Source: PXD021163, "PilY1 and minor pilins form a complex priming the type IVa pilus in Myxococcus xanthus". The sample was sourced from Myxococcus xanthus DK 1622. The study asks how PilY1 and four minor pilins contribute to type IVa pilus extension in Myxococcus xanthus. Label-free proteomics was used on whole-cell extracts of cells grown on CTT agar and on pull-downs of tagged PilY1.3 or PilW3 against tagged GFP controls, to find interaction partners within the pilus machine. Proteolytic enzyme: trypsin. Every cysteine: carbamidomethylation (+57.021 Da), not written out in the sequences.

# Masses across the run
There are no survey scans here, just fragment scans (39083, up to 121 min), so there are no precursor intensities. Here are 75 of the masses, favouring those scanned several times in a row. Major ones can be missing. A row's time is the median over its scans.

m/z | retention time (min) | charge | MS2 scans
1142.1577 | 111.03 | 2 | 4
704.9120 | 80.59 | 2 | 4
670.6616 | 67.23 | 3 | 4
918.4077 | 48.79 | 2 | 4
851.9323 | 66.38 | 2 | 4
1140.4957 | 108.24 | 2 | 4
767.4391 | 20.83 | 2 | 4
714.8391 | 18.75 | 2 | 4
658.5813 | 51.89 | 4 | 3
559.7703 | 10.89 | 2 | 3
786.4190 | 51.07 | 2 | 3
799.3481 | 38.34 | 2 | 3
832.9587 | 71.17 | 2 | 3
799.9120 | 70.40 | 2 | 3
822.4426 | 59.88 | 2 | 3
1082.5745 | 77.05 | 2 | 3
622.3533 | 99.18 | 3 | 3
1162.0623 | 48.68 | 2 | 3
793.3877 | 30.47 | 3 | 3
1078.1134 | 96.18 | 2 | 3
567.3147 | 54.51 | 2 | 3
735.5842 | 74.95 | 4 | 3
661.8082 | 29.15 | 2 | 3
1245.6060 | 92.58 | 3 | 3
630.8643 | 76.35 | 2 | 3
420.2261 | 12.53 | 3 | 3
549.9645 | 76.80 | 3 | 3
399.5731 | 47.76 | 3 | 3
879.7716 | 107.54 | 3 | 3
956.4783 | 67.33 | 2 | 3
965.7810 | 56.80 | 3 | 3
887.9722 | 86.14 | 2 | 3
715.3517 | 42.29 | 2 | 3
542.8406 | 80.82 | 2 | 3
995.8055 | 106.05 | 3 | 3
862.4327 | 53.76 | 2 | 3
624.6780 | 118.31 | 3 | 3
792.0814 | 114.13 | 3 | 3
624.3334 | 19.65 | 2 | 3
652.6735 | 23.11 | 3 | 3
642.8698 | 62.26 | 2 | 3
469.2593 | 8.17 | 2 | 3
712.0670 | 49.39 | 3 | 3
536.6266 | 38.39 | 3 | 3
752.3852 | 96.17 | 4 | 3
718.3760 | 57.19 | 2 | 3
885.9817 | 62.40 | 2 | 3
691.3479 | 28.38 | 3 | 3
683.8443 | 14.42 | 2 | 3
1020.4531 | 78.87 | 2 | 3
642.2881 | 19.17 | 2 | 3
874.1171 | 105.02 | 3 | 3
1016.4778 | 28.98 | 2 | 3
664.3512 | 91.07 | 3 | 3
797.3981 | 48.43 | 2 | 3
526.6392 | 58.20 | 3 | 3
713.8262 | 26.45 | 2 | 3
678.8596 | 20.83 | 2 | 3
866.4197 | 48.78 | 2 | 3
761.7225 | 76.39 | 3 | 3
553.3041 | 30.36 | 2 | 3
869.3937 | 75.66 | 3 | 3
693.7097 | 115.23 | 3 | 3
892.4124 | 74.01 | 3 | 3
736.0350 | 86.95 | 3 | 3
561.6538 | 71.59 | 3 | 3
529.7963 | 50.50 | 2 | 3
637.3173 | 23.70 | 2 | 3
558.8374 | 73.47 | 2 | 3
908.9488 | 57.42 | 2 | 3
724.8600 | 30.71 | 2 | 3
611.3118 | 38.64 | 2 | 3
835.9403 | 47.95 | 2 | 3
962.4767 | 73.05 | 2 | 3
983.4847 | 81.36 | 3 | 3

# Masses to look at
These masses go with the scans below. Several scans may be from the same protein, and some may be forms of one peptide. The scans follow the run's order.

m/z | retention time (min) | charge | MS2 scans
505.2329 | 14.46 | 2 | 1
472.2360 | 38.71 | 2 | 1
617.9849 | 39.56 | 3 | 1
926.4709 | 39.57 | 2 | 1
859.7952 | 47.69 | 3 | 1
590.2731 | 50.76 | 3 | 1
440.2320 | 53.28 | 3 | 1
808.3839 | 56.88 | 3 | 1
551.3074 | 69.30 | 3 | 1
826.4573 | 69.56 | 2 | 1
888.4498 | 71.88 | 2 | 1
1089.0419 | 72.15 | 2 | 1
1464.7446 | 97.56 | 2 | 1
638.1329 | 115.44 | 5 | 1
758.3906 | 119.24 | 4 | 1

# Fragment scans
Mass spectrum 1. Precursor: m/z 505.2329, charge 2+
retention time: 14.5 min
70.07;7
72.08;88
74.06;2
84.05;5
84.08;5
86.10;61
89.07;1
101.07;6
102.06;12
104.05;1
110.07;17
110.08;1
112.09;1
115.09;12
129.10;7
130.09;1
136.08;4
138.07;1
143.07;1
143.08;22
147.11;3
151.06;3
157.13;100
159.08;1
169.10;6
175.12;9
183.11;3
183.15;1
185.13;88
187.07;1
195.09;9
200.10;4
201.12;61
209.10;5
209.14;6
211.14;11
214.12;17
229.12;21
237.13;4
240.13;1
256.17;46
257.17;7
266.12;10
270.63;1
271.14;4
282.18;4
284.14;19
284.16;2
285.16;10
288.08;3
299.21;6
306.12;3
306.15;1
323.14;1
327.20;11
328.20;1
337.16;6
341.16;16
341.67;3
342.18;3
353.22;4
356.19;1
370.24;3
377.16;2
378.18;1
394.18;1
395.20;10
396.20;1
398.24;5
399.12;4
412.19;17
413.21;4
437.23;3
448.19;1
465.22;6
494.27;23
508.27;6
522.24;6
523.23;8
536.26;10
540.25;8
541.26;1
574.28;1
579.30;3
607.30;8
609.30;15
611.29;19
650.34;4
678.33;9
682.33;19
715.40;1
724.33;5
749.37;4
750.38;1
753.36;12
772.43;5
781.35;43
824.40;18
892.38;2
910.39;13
Best candidate: VEGN[Deamidated]DVGYR
P(correct): 99%
Source protein: Xaa-Pro aminopeptidase (pepP, Q1DAR8)
Identified fragments:
72.08,Imm-V
84.05,Imm-E-H2O
102.06,Imm-E
112.09,Imm-R-NH3
136.08,Imm-Y
175.12,y1
201.12,a2
229.12,b2
288.08,internal GN[Deamidated]D
378.18,y3-NH3
395.20,y3
494.27,y4
609.30,y5
724.33,y6
781.35,y7
892.38,y8-H2O
910.39,y8

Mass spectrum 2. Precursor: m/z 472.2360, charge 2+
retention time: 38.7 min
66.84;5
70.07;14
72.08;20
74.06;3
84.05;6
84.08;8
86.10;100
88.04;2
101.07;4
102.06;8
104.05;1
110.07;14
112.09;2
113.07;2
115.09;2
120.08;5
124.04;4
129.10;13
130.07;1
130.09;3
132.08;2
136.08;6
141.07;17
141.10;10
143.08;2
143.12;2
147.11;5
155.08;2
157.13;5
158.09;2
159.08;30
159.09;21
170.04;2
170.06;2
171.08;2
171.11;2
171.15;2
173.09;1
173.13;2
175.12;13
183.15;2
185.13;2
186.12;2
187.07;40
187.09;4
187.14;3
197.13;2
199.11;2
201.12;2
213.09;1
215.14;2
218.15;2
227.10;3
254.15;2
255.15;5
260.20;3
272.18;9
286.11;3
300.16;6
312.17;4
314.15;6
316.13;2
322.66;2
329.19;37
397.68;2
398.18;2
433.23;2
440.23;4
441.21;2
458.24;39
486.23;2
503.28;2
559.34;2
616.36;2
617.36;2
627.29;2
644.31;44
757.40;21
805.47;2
Best candidate: GELWEGPR
P(correct): 99%
Source protein: Xaa-Pro aminopeptidase (pepP, Q1DAR8)
Identified fragments:
70.07,Imm-P
84.05,Imm-E-H2O
86.10,Imm-L/I
102.06,Imm-E
112.09,Imm-R-NH3
155.08,internal GP
158.09,y1-NH3
159.08,a2
159.09,Imm-W
175.12,y1
187.07,b2
255.15,y2-NH3
300.16,b3
312.17,y3-NH3
314.15,y5-NH3^2
316.13,internal WE
322.66,y5^2
329.19,y3
440.23,y4-H2O
441.21,y4-NH3
458.24,y4
486.23,b4
627.29,y5-NH3
644.31,y5
757.40,y6

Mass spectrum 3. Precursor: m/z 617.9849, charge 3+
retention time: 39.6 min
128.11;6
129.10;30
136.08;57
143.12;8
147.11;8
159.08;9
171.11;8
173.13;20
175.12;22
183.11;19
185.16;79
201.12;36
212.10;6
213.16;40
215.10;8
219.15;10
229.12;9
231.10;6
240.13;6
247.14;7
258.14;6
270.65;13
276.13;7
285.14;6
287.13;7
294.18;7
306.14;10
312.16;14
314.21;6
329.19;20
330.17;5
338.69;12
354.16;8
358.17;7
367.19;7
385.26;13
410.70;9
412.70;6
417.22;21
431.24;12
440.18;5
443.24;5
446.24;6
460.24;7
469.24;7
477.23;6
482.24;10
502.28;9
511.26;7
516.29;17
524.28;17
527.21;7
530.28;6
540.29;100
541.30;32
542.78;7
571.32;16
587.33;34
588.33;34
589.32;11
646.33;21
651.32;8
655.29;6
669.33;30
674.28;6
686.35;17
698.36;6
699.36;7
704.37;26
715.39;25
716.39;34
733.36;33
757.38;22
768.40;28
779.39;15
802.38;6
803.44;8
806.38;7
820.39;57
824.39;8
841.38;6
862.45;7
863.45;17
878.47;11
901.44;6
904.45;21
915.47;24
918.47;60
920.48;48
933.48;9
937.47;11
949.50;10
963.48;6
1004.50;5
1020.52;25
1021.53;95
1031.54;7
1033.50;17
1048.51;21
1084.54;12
Best candidate: EKGGHTDVLFVEPNPGR
P(correct): 99%
Source protein: Xaa-Pro aminopeptidase (pepP, Q1DAR8)
Identified fragments:
175.12,y1
240.13,b2-H2O
258.14,b2
270.65,y5^2
329.19,y3
354.16,b7-H2O^2
412.70,b8^2
443.24,y4
460.24,b9-H2O^2
469.24,b9^2
540.29,y5
542.78,b10^2
651.32,y6-H2O
669.33,y6
768.40,y7
802.38,b15-NH3^2
806.38,b8-H2O
824.39,b8
915.47,y8
937.47,b9
1084.54,b10
Looks chimeric with: KLANNYVDISSGSAHFK/3 at m/z 617.65, with y1 147.11, y2 294.18, y3 431.24, y4 502.28, y6 646.33, b6 704.37, y7 733.36, b7 803.44, y8 820.39, b8 918.47, y9 933.48, y10 1048.51

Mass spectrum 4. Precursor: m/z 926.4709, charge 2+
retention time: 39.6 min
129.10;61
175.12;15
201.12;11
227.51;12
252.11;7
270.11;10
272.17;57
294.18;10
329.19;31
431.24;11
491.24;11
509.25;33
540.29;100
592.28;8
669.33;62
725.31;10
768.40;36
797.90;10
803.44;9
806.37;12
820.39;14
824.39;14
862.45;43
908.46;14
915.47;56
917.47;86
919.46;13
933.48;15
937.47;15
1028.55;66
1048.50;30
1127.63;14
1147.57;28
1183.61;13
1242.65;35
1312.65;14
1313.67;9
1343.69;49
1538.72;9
Same neutral mass as scan 3, in a different charge state and at about the same time. Shared peaks include that scan's b8, b9, y1, y3, y5, y6, y7 and y8.
Best candidate: EKGGHTDVLFVEPNPGR
P(correct): 99%
Source protein: Xaa-Pro aminopeptidase (pepP, Q1DAR8)
Identified fragments:
175.12,y1
252.11,internal GGH
329.19,y3
491.24,b5-H2O
509.25,b5
540.29,y5
592.28,b6-H2O
669.33,y6
725.31,b7
768.40,y7
797.90,y15^2
806.37,b8-H2O
824.39,b8
915.47,y8
917.47,precursor-H2O^2
919.46,b9-H2O
937.47,b9
1028.55,y9
1127.63,y10
1183.61,b11
1242.65,y11
1312.65,b12
1343.69,y12

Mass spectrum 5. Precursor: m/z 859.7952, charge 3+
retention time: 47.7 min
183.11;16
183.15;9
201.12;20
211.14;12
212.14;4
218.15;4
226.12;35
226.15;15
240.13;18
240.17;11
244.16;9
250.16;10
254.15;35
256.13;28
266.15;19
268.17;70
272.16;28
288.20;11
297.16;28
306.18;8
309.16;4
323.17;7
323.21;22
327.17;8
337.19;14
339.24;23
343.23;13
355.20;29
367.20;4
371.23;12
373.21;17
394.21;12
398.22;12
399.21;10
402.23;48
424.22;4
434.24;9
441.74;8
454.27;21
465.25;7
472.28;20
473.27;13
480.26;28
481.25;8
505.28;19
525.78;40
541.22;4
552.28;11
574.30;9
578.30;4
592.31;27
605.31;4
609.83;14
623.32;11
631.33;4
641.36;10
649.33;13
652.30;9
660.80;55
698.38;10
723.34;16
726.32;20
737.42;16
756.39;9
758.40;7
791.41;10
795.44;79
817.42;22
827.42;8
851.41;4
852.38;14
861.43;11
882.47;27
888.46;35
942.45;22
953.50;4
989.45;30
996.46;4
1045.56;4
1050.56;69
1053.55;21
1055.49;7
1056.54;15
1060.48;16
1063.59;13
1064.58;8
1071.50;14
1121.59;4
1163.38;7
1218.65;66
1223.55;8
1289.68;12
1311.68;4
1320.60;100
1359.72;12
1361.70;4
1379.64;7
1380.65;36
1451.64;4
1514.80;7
Best candidate: VTAVTPPAPAASPQAPAPASPGPAAPSAK
P(correct): 99%
Source protein: Uncharacterized protein (MXAN_3082, Q1D7T8)
Identified fragments:
183.11,b2-H2O
201.12,b2
218.15,y2
226.12,internal GPA
240.13,internal APA
244.16,a3
254.15,b3-H2O
256.13,internal ASP
266.15,internal PPA
272.16,b3
297.16,internal PQA
323.17,internal PGPA
327.17,internal PAAS
337.19,internal PAPA
343.23,a4
367.20,internal TPPA
371.23,b4
373.21,internal TAVT
394.21,internal PQAP
398.22,y9^2
402.23,y4
424.22,internal PAASP
434.24,internal PPAPA
441.74,y10^2
454.27,b5-H2O
465.25,internal PQAPA
472.28,b5
473.27,y5
505.28,internal PPAPAA
525.78,y12^2
552.28,internal PAASPQ
609.83,y14^2
641.36,y7
698.38,y8
737.42,b8
795.44,y9
882.47,y10
953.50,y11
1045.56,b12-H2O
1050.56,y12
1053.55,y24^2
1121.59,y13
1218.65,y14
1289.68,y15
1359.72,b15
1514.80,y17

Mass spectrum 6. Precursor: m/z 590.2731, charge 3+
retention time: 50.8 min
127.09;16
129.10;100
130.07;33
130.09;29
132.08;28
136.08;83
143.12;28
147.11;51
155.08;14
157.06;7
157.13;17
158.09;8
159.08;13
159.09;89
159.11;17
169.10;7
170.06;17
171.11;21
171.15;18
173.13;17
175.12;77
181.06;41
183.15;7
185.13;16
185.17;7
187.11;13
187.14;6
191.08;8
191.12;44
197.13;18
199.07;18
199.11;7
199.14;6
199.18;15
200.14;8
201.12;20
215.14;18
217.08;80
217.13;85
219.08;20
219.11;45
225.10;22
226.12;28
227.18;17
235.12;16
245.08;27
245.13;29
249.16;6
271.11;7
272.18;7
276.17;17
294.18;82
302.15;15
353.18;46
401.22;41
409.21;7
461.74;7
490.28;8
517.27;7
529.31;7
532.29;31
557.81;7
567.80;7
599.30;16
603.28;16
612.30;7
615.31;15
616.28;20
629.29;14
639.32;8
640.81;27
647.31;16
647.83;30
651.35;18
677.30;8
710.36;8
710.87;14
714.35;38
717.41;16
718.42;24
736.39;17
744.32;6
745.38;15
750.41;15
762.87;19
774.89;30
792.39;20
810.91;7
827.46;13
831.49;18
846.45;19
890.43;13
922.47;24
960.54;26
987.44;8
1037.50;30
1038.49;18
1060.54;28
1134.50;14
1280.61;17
Best candidate: unknown

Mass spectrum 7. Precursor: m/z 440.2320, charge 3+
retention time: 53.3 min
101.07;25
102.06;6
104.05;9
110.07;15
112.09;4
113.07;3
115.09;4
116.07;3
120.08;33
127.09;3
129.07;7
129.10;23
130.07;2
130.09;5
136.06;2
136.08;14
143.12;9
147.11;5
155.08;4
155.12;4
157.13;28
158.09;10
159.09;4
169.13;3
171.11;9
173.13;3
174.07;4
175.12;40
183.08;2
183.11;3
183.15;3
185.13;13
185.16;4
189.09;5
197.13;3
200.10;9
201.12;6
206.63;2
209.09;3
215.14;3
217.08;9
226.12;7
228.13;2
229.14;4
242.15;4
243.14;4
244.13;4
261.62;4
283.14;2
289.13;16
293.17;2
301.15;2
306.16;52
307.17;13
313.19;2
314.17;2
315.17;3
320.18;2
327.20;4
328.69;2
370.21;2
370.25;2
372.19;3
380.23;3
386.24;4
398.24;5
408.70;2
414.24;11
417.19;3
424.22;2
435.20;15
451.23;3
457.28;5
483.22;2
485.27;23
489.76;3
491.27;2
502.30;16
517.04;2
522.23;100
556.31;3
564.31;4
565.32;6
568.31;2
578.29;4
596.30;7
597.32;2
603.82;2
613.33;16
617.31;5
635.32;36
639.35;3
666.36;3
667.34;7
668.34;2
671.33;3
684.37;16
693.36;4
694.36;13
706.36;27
Best candidate: DKGLAQALSEMR
P(correct): 98%
Source protein: Xaa-Pro aminopeptidase (pepP, Q1DAR8)
Identified fragments:
101.07,Imm-Q
102.06,Imm-E
104.05,Imm-M
112.09,Imm-R-NH3
143.12,internal GL-CO
157.13,internal LA-CO
158.09,y1-NH3
171.11,internal GL
173.13,internal LS-CO
175.12,y1
183.11,internal LS-H2O
185.13,internal LA
189.09,internal SE-CO
200.10,internal AQ
201.12,internal LS
217.08,internal SE
226.12,b2-H2O
242.15,internal GLA
243.14,b5^2
244.13,b2
261.62,y4^2
283.14,b3-H2O
289.13,y2-NH3
301.15,b3
306.16,y2
307.17,b6^2
313.19,internal LAQ
370.21,internal GLAQ
370.25,internal KGLA
386.24,a4
408.70,y7-H2O^2
414.24,b4
417.19,y3-H2O
435.20,y3
457.28,a5
485.27,b5
522.23,y4
596.30,b6-NH3
613.33,b6
617.31,y5-H2O
635.32,y5
666.36,b7-H2O
667.34,b7-NH3
684.37,b7
706.36,y6

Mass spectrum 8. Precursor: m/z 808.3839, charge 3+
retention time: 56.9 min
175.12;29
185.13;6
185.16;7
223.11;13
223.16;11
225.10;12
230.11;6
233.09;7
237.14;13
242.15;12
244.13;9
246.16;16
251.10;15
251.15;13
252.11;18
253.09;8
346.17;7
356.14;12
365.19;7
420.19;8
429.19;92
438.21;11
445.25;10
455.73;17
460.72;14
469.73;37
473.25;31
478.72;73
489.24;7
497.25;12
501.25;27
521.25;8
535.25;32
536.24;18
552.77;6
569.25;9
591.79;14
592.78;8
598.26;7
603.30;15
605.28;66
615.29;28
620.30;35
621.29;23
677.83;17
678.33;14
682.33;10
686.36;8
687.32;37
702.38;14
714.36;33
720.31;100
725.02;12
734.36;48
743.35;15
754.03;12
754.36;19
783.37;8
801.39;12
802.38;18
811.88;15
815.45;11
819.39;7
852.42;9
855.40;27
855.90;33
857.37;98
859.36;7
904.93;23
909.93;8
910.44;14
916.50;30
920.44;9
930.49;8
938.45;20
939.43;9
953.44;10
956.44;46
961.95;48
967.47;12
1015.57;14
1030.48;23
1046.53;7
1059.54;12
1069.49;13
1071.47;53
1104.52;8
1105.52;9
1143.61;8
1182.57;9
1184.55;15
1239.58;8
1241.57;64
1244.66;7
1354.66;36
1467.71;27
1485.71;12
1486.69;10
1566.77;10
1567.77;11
Best candidate: YSLHNVSHMLGLDVHDCAQAR
P(correct): 99%
Source protein: Xaa-Pro aminopeptidase (pepP, Q1DAR8)
Identified fragments:
175.12,y1
223.11,a2
223.16,internal LH-CO
225.10,internal SH
233.09,b2-H2O
237.14,internal VH
246.16,y2
251.10,b2
251.15,internal LH
252.11,internal HN
253.09,internal HD
346.17,b3-H2O
356.14,internal SHM
365.19,internal LHN
429.19,y7^2
438.21,internal HNVS
445.25,y4
460.72,b8-H2O^2
469.73,b8^2
473.25,a4
478.72,y8^2
501.25,b4
535.25,b9^2
536.24,y9^2
591.79,b10^2
592.78,y10^2
598.26,b5-NH3
605.28,y5
615.29,b5
620.30,b11^2
621.29,y11^2
677.83,y12^2
686.36,a6
687.32,y18^3
714.36,b6
720.31,y6
725.02,y19^3
734.36,b13^2
743.35,y13^2
754.03,y20^3
783.37,b7-H2O
801.39,b7
802.38,precursor-H2O^3
811.88,y14^2
852.42,b15^2
855.40,y15^2
855.90,y15^2 M+1
857.37,y7
904.93,y16^2
909.93,b16^2
910.44,b16^2 M+1
920.44,b8-H2O
938.45,b8
953.44,y17-NH3^2
956.44,y8
961.95,y17^2
1030.48,y18^2
1069.49,b9
1071.47,y9
1182.57,b10
1184.55,y10
1239.58,b11
1241.57,y11
1354.66,y12
1467.71,b13
1485.71,y13
1566.77,b14
1567.77,b14 M+1

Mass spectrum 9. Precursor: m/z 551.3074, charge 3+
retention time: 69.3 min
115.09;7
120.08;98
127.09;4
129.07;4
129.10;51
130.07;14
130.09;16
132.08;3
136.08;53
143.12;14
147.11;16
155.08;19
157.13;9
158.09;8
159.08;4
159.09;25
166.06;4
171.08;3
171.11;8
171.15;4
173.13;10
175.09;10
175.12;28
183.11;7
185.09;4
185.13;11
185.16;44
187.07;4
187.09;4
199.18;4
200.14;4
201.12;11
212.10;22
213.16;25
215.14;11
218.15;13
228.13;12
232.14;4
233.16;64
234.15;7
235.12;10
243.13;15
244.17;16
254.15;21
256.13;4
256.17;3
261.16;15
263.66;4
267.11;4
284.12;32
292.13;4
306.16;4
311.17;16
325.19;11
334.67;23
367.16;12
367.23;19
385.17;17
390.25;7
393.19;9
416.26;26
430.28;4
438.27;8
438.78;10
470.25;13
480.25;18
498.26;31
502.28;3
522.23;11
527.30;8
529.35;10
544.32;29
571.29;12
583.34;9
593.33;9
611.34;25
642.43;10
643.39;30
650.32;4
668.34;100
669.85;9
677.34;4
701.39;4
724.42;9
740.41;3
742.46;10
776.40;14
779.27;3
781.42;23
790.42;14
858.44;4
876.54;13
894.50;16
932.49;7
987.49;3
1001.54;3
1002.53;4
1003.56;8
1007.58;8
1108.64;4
Best candidate: LFPGETLIIPTGHEK
P(correct): 99%
Source protein: Xaa-Pro aminopeptidase (pepP, Q1DAR8)
Identified fragments:
120.08,Imm-F
129.10,y1-H2O
130.09,y1-NH3
147.11,y1
233.16,a2
256.13,internal PTG
261.16,b2
284.12,internal PGE
334.67,y6^2
385.17,internal PGET
393.19,internal PTGH
498.26,internal PGETL
522.23,internal PTGHE
571.29,y5
611.34,internal PGETLI
650.32,y6-H2O
668.34,y6
781.42,y7
894.50,y8
1007.58,y9
1108.64,y10

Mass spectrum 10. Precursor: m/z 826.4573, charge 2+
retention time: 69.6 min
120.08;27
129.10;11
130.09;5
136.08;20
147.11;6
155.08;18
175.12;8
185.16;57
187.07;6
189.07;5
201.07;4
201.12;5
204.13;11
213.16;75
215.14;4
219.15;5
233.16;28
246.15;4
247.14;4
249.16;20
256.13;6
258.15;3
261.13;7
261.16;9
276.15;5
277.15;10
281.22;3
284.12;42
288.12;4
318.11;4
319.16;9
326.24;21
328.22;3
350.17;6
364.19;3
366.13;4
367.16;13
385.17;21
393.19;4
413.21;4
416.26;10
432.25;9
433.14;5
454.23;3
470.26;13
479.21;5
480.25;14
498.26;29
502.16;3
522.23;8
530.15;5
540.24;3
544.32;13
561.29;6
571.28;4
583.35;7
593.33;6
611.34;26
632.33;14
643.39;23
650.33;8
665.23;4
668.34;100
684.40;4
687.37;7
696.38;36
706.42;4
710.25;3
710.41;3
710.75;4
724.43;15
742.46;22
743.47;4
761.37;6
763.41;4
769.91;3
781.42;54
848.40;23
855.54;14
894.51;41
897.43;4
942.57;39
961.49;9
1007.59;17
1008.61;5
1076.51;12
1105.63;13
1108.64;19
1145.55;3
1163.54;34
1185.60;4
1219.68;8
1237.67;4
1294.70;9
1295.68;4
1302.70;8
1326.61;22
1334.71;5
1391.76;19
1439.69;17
The same neutral mass as scan 9, at another charge and at about the same time. Recurring here: scan 9's b2, y1, y5, y6, y7, y8, y9 and y10.
Best candidate: LFPGETLIIPTGHEK
P(correct): 99%
Source protein: Xaa-Pro aminopeptidase (pepP, Q1DAR8)
Identified fragments:
120.08,Imm-F
129.10,y1-H2O
130.09,y1-NH3
147.11,y1
233.16,a2
256.13,internal PTG
258.15,y2-H2O
261.16,b2
276.15,y2
284.12,internal PGE
288.12,internal GET
328.22,internal TLI
385.17,internal PGET
393.19,internal PTGH
413.21,y3
498.26,internal PGETL
522.23,internal PTGHE
571.28,y5
611.34,internal PGETLI
650.33,y6-H2O
668.34,y6
687.37,y13-H2O^2
696.38,y13^2
763.41,y7-H2O
769.91,y14^2
781.42,y7
894.51,y8
1007.59,y9
1108.64,y10
1219.68,y11-H2O
1237.67,y11
1294.70,y12
1391.76,y13
Looks chimeric with: MGEDNYSLVVQGLAR/2 at m/z 826.41, with y1 175.12, b2 189.07, y2 246.15, b3 318.11, y4 416.26, b4 433.14, y5 544.32, y6 643.39, b6 710.25, y7 742.46, y8 855.54, y9 942.57, y10 1105.63, y12 1334.71

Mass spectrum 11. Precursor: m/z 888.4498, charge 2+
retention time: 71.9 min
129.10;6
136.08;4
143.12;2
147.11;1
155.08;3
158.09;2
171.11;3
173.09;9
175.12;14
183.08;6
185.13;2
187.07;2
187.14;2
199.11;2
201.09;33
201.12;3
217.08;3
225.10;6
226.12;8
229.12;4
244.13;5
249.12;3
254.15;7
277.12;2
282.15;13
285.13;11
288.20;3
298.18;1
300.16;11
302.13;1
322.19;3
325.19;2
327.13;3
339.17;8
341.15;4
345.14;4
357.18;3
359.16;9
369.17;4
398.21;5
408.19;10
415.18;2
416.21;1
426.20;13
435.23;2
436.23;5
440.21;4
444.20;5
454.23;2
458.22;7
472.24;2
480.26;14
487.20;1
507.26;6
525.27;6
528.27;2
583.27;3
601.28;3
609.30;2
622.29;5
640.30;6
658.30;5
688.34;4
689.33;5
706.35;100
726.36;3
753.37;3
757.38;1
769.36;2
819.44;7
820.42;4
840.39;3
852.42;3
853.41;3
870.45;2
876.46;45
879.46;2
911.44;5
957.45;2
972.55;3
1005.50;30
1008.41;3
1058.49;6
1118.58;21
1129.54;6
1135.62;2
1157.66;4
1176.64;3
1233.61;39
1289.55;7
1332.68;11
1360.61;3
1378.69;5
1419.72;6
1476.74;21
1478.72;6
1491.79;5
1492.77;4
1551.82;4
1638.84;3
Best candidate: EAVGSVDLEGIPEGTFR
P(correct): 90%
Source protein: Pseudouridine synthase (MXAN_2415, Q1D9N8)
Identified fragments:
143.12,internal AV-CO
158.09,y1-NH3
171.11,internal AV
173.09,a2
175.12,y1
183.08,b2-H2O
187.07,internal EG
201.09,b2
201.12,internal DL-CO
226.12,internal VGS-H2O
229.12,internal DL
244.13,internal VGS
249.12,internal TF
282.15,b3-H2O
300.16,b3
302.13,internal SVD
322.19,y2
339.17,b4-H2O
357.18,b4
359.16,internal GSVD
415.18,internal DLEG
416.21,a5
426.20,b5-H2O
444.20,b5
480.26,y4
525.27,b6-H2O
609.30,y5
640.30,b7-H2O
658.30,b7
688.34,y6-H2O
689.33,y6-NH3
706.35,y6
753.37,b8-H2O
819.44,y7
876.46,y8
957.45,b10
1005.50,y9
1118.58,y10
1233.61,y11
1332.68,y12
1419.72,y13
1476.74,y14

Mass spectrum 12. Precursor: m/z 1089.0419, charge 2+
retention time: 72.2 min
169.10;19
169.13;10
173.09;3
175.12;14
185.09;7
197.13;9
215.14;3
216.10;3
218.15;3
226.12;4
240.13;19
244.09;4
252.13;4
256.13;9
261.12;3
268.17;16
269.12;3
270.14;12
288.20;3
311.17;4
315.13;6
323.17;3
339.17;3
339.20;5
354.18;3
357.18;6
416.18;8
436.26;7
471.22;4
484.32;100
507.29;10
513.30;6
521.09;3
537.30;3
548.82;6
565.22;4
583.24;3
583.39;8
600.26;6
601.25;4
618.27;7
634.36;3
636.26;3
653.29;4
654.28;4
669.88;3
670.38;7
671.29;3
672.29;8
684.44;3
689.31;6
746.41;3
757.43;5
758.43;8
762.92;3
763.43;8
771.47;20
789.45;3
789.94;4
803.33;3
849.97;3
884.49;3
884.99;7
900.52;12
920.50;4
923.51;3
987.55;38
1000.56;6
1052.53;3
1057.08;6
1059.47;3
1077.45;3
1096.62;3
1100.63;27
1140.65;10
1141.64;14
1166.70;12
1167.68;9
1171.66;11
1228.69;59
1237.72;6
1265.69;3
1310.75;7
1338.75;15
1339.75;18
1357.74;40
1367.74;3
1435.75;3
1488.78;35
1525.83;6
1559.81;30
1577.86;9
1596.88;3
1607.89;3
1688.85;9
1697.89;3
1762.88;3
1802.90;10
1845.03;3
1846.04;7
Best candidate: TTATNEAMEGALSESTVPVLR
P(correct): 99%
Source protein: Sporulation initiation inhibitor protein (MXAN_3920, Q1D5H3)
Identified fragments:
169.13,internal VP-CO
173.09,internal TA
175.12,y1
185.09,b2-H2O
197.13,internal VP
216.10,internal TN
244.09,internal NE
256.13,b3-H2O
288.20,y2
315.13,internal NEA
357.18,b4-H2O
416.18,internal ATNE
471.22,b5-H2O
484.32,y4
583.39,y5
600.26,b6-H2O
601.25,b6-NH3
618.27,b6
671.29,b7-H2O
672.29,b7-NH3
684.44,y6
689.31,b7
771.47,y7
803.33,b8-NH3
900.52,y8
987.55,y9
1077.45,b11
1100.63,y10
1171.66,y11
1228.69,y12
1357.74,y13
1488.78,y14
1559.81,y15
1688.85,y16
1802.90,y17

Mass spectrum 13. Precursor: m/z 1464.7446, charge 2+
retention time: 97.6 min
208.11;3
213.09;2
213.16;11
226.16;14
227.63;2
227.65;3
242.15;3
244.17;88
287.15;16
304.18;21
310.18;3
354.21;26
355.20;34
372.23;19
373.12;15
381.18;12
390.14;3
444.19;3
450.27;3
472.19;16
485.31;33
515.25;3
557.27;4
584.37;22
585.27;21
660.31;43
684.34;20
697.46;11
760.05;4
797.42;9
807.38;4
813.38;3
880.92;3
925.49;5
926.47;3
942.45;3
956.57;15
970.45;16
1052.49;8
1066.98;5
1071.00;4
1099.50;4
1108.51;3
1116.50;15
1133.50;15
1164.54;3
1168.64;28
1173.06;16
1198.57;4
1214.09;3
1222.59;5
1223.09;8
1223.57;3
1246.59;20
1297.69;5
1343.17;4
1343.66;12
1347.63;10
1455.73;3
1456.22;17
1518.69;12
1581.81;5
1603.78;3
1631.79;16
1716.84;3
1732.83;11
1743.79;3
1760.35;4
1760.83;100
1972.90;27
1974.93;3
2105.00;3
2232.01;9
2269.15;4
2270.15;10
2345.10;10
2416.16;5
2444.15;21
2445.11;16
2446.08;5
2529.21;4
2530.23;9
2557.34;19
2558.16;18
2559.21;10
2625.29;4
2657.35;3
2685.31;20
Best candidate: FRPGSDFYYLTGNLEPDCVLVLQPK
P(correct): 90%
Source protein: Xaa-Pro aminopeptidase (pepP, Q1DAR8)
Identified fragments:
213.09,internal PD
213.16,internal VL
226.16,y2-H2O
242.15,internal LQ
244.17,y2
287.15,b2-NH3
304.18,b2
354.21,y3-H2O
355.20,y3-NH3
372.23,y3
373.12,internal PDC
472.19,internal PDCV
485.31,y4
584.37,y5
585.27,internal PDCVL
660.31,b6
684.34,internal PDCVLV
697.46,y6
807.38,b7
880.92,b15^2
942.45,a8
956.57,y8
970.45,b8
1066.98,b18^2
1116.50,b19^2
1133.50,b9
1164.54,b20-NH3^2
1168.64,y10
1173.06,b20^2
1214.09,b21-NH3^2
1222.59,b21^2
1223.09,b21^2 M+1
1246.59,b10
1297.69,y11
1343.17,b23^2
1347.63,b11
1455.73,precursor-H2O^2
1456.22,precursor-NH3^2
1518.69,b13
1581.81,y14
1603.78,a14
1631.79,b14
1732.83,a15
1743.79,b15-NH3
1760.83,b15
1972.90,b17
2232.01,b19
2269.15,y19
2270.15,y19 M+1
2345.10,b20
2416.16,a21
2444.15,b21
2625.29,y23
2685.31,b23

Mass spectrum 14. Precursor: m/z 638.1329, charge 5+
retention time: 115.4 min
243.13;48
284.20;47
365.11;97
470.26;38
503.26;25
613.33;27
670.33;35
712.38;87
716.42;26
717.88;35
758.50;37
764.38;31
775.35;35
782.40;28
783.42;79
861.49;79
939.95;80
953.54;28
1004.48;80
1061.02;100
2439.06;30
Best candidate: VLAEGLEALGILEDAEEALKDEHQFYKR
P(correct): 90%
Source protein: Xaa-Pro aminopeptidase (pepP, Q1DAR8)
Identified fragments:
243.13,internal LE
284.20,b3
470.26,b5
712.38,b7
717.88,y11^2
764.38,y19^3
782.40,y12^2
783.42,b8
939.95,y15^2
953.54,b10
1004.48,y16^2
1061.02,y17^2

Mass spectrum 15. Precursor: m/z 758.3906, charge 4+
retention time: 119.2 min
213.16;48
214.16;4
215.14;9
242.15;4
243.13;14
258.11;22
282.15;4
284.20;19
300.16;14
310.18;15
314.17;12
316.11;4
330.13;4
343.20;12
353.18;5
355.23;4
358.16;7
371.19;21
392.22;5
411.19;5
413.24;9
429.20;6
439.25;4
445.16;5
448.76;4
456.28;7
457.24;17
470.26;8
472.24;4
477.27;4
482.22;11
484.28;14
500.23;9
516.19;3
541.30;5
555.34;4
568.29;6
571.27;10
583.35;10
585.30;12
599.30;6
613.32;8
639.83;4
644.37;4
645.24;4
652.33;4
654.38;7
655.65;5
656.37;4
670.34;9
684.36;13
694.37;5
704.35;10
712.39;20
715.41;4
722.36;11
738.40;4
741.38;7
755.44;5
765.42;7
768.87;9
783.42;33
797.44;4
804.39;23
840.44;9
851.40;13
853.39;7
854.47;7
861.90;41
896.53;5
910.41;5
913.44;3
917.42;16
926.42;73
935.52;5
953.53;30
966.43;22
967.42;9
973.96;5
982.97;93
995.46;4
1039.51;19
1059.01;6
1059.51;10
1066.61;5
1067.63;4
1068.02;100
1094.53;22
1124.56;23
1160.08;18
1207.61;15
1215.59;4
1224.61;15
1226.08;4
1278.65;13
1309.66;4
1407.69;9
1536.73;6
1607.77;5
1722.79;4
Compared with scan 14, this peptide measures about 156.09 Da lighter. Recurring here: scan 14's b3, b5, b7, b8 and b10. Moved by the same mass, divided by the ion's charge: that scan's y11^2 to 639.83 (y10^2 here), y12^2 to 704.35 (y11^2 here), y15^2 to 861.90 (y14^2 here), y16^2 to 926.42 (y15^2 here), y17^2 to 982.97 (y16^2 here).
Best candidate: VLAEGLEALGILEDAEEALKDEHQFYK
P(correct): 99%
Source protein: Xaa-Pro aminopeptidase (pepP, Q1DAR8)
Identified fragments:
213.16,b2
215.14,internal LE-CO
242.15,internal ALG
243.13,internal LE
258.11,internal AEG
282.15,internal EGL-H2O
284.20,b3
300.16,internal EGL
310.18,y2
314.17,internal LAE
316.11,internal EDA
330.13,internal AEE
355.23,internal ALGI
358.16,internal LED
371.19,internal LAEG
413.24,b4
429.20,internal EGLE
445.16,internal EDAE
457.24,y3
470.26,b5
583.35,b6
585.30,y4
639.83,y10^2
655.65,y16^3
694.37,b7-H2O
704.35,y11^2
712.39,b7
722.36,y5
765.42,b8-H2O
768.87,y12^2
783.42,b8
804.39,y13^2
851.40,y6
853.39,y14-NH3^2
861.90,y14^2
917.42,y15-H2O^2
926.42,y15^2
935.52,b10-H2O
953.53,b10
966.43,y7
973.96,y16-H2O^2
982.97,y16^2
1039.51,y17^2
1059.01,y18-H2O^2
1059.51,y18-NH3^2
1066.61,b11
1068.02,y18^2
1094.53,y8
1124.56,y19^2
1160.08,y20^2
1207.61,y9
1215.59,y21-H2O^2
1224.61,y21^2
1278.65,y10
1309.66,y23^2
1407.69,y11
1536.73,y12
1607.77,y13
1722.79,y14

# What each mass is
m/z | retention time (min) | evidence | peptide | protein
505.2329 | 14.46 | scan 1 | VEGN[Deamidated]DVGYR | pepP
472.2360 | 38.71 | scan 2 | GELWEGPR | pepP
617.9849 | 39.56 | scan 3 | EKGGHTDVLFVEPNPGR | pepP
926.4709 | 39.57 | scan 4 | EKGGHTDVLFVEPNPGR | pepP
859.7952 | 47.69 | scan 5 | VTAVTPPAPAASPQAPAPASPGPAAPSAK | Uncharacterized protein (Q1D7T8)
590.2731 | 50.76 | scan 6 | no label | -
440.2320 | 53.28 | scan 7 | DKGLAQALSEMR | pepP
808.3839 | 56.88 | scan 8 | YSLHNVSHMLGLDVHDCAQAR | pepP
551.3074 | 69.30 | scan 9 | LFPGETLIIPTGHEK | pepP
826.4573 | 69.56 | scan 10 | LFPGETLIIPTGHEK | pepP
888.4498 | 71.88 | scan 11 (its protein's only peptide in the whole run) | EAVGSVDLEGIPEGTFR | Pseudouridine synthase (Q1D9N8) (rests on one peptide)
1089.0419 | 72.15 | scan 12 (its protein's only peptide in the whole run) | TTATNEAMEGALSESTVPVLR | Sporulation initiation inhibitor protein (Q1D5H3) (rests on one peptide)
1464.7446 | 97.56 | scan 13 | FRPGSDFYYLTGNLEPDCVLVLQPK | pepP
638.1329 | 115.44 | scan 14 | VLAEGLEALGILEDAEEALKDEHQFYKR | pepP
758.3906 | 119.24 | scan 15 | VLAEGLEALGILEDAEEALKDEHQFYK | pepP

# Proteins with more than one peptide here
- Scans 1, 2, 3, 4, 7, 8, 9, 10, 13, 14 and 15: 9 peptides of Xaa-Pro aminopeptidase (pepP, Q1DAR8). These scans cover residues 83-97, 107-148, 160-167, 224-235, 283-291 and 382-430 of its 516 residues.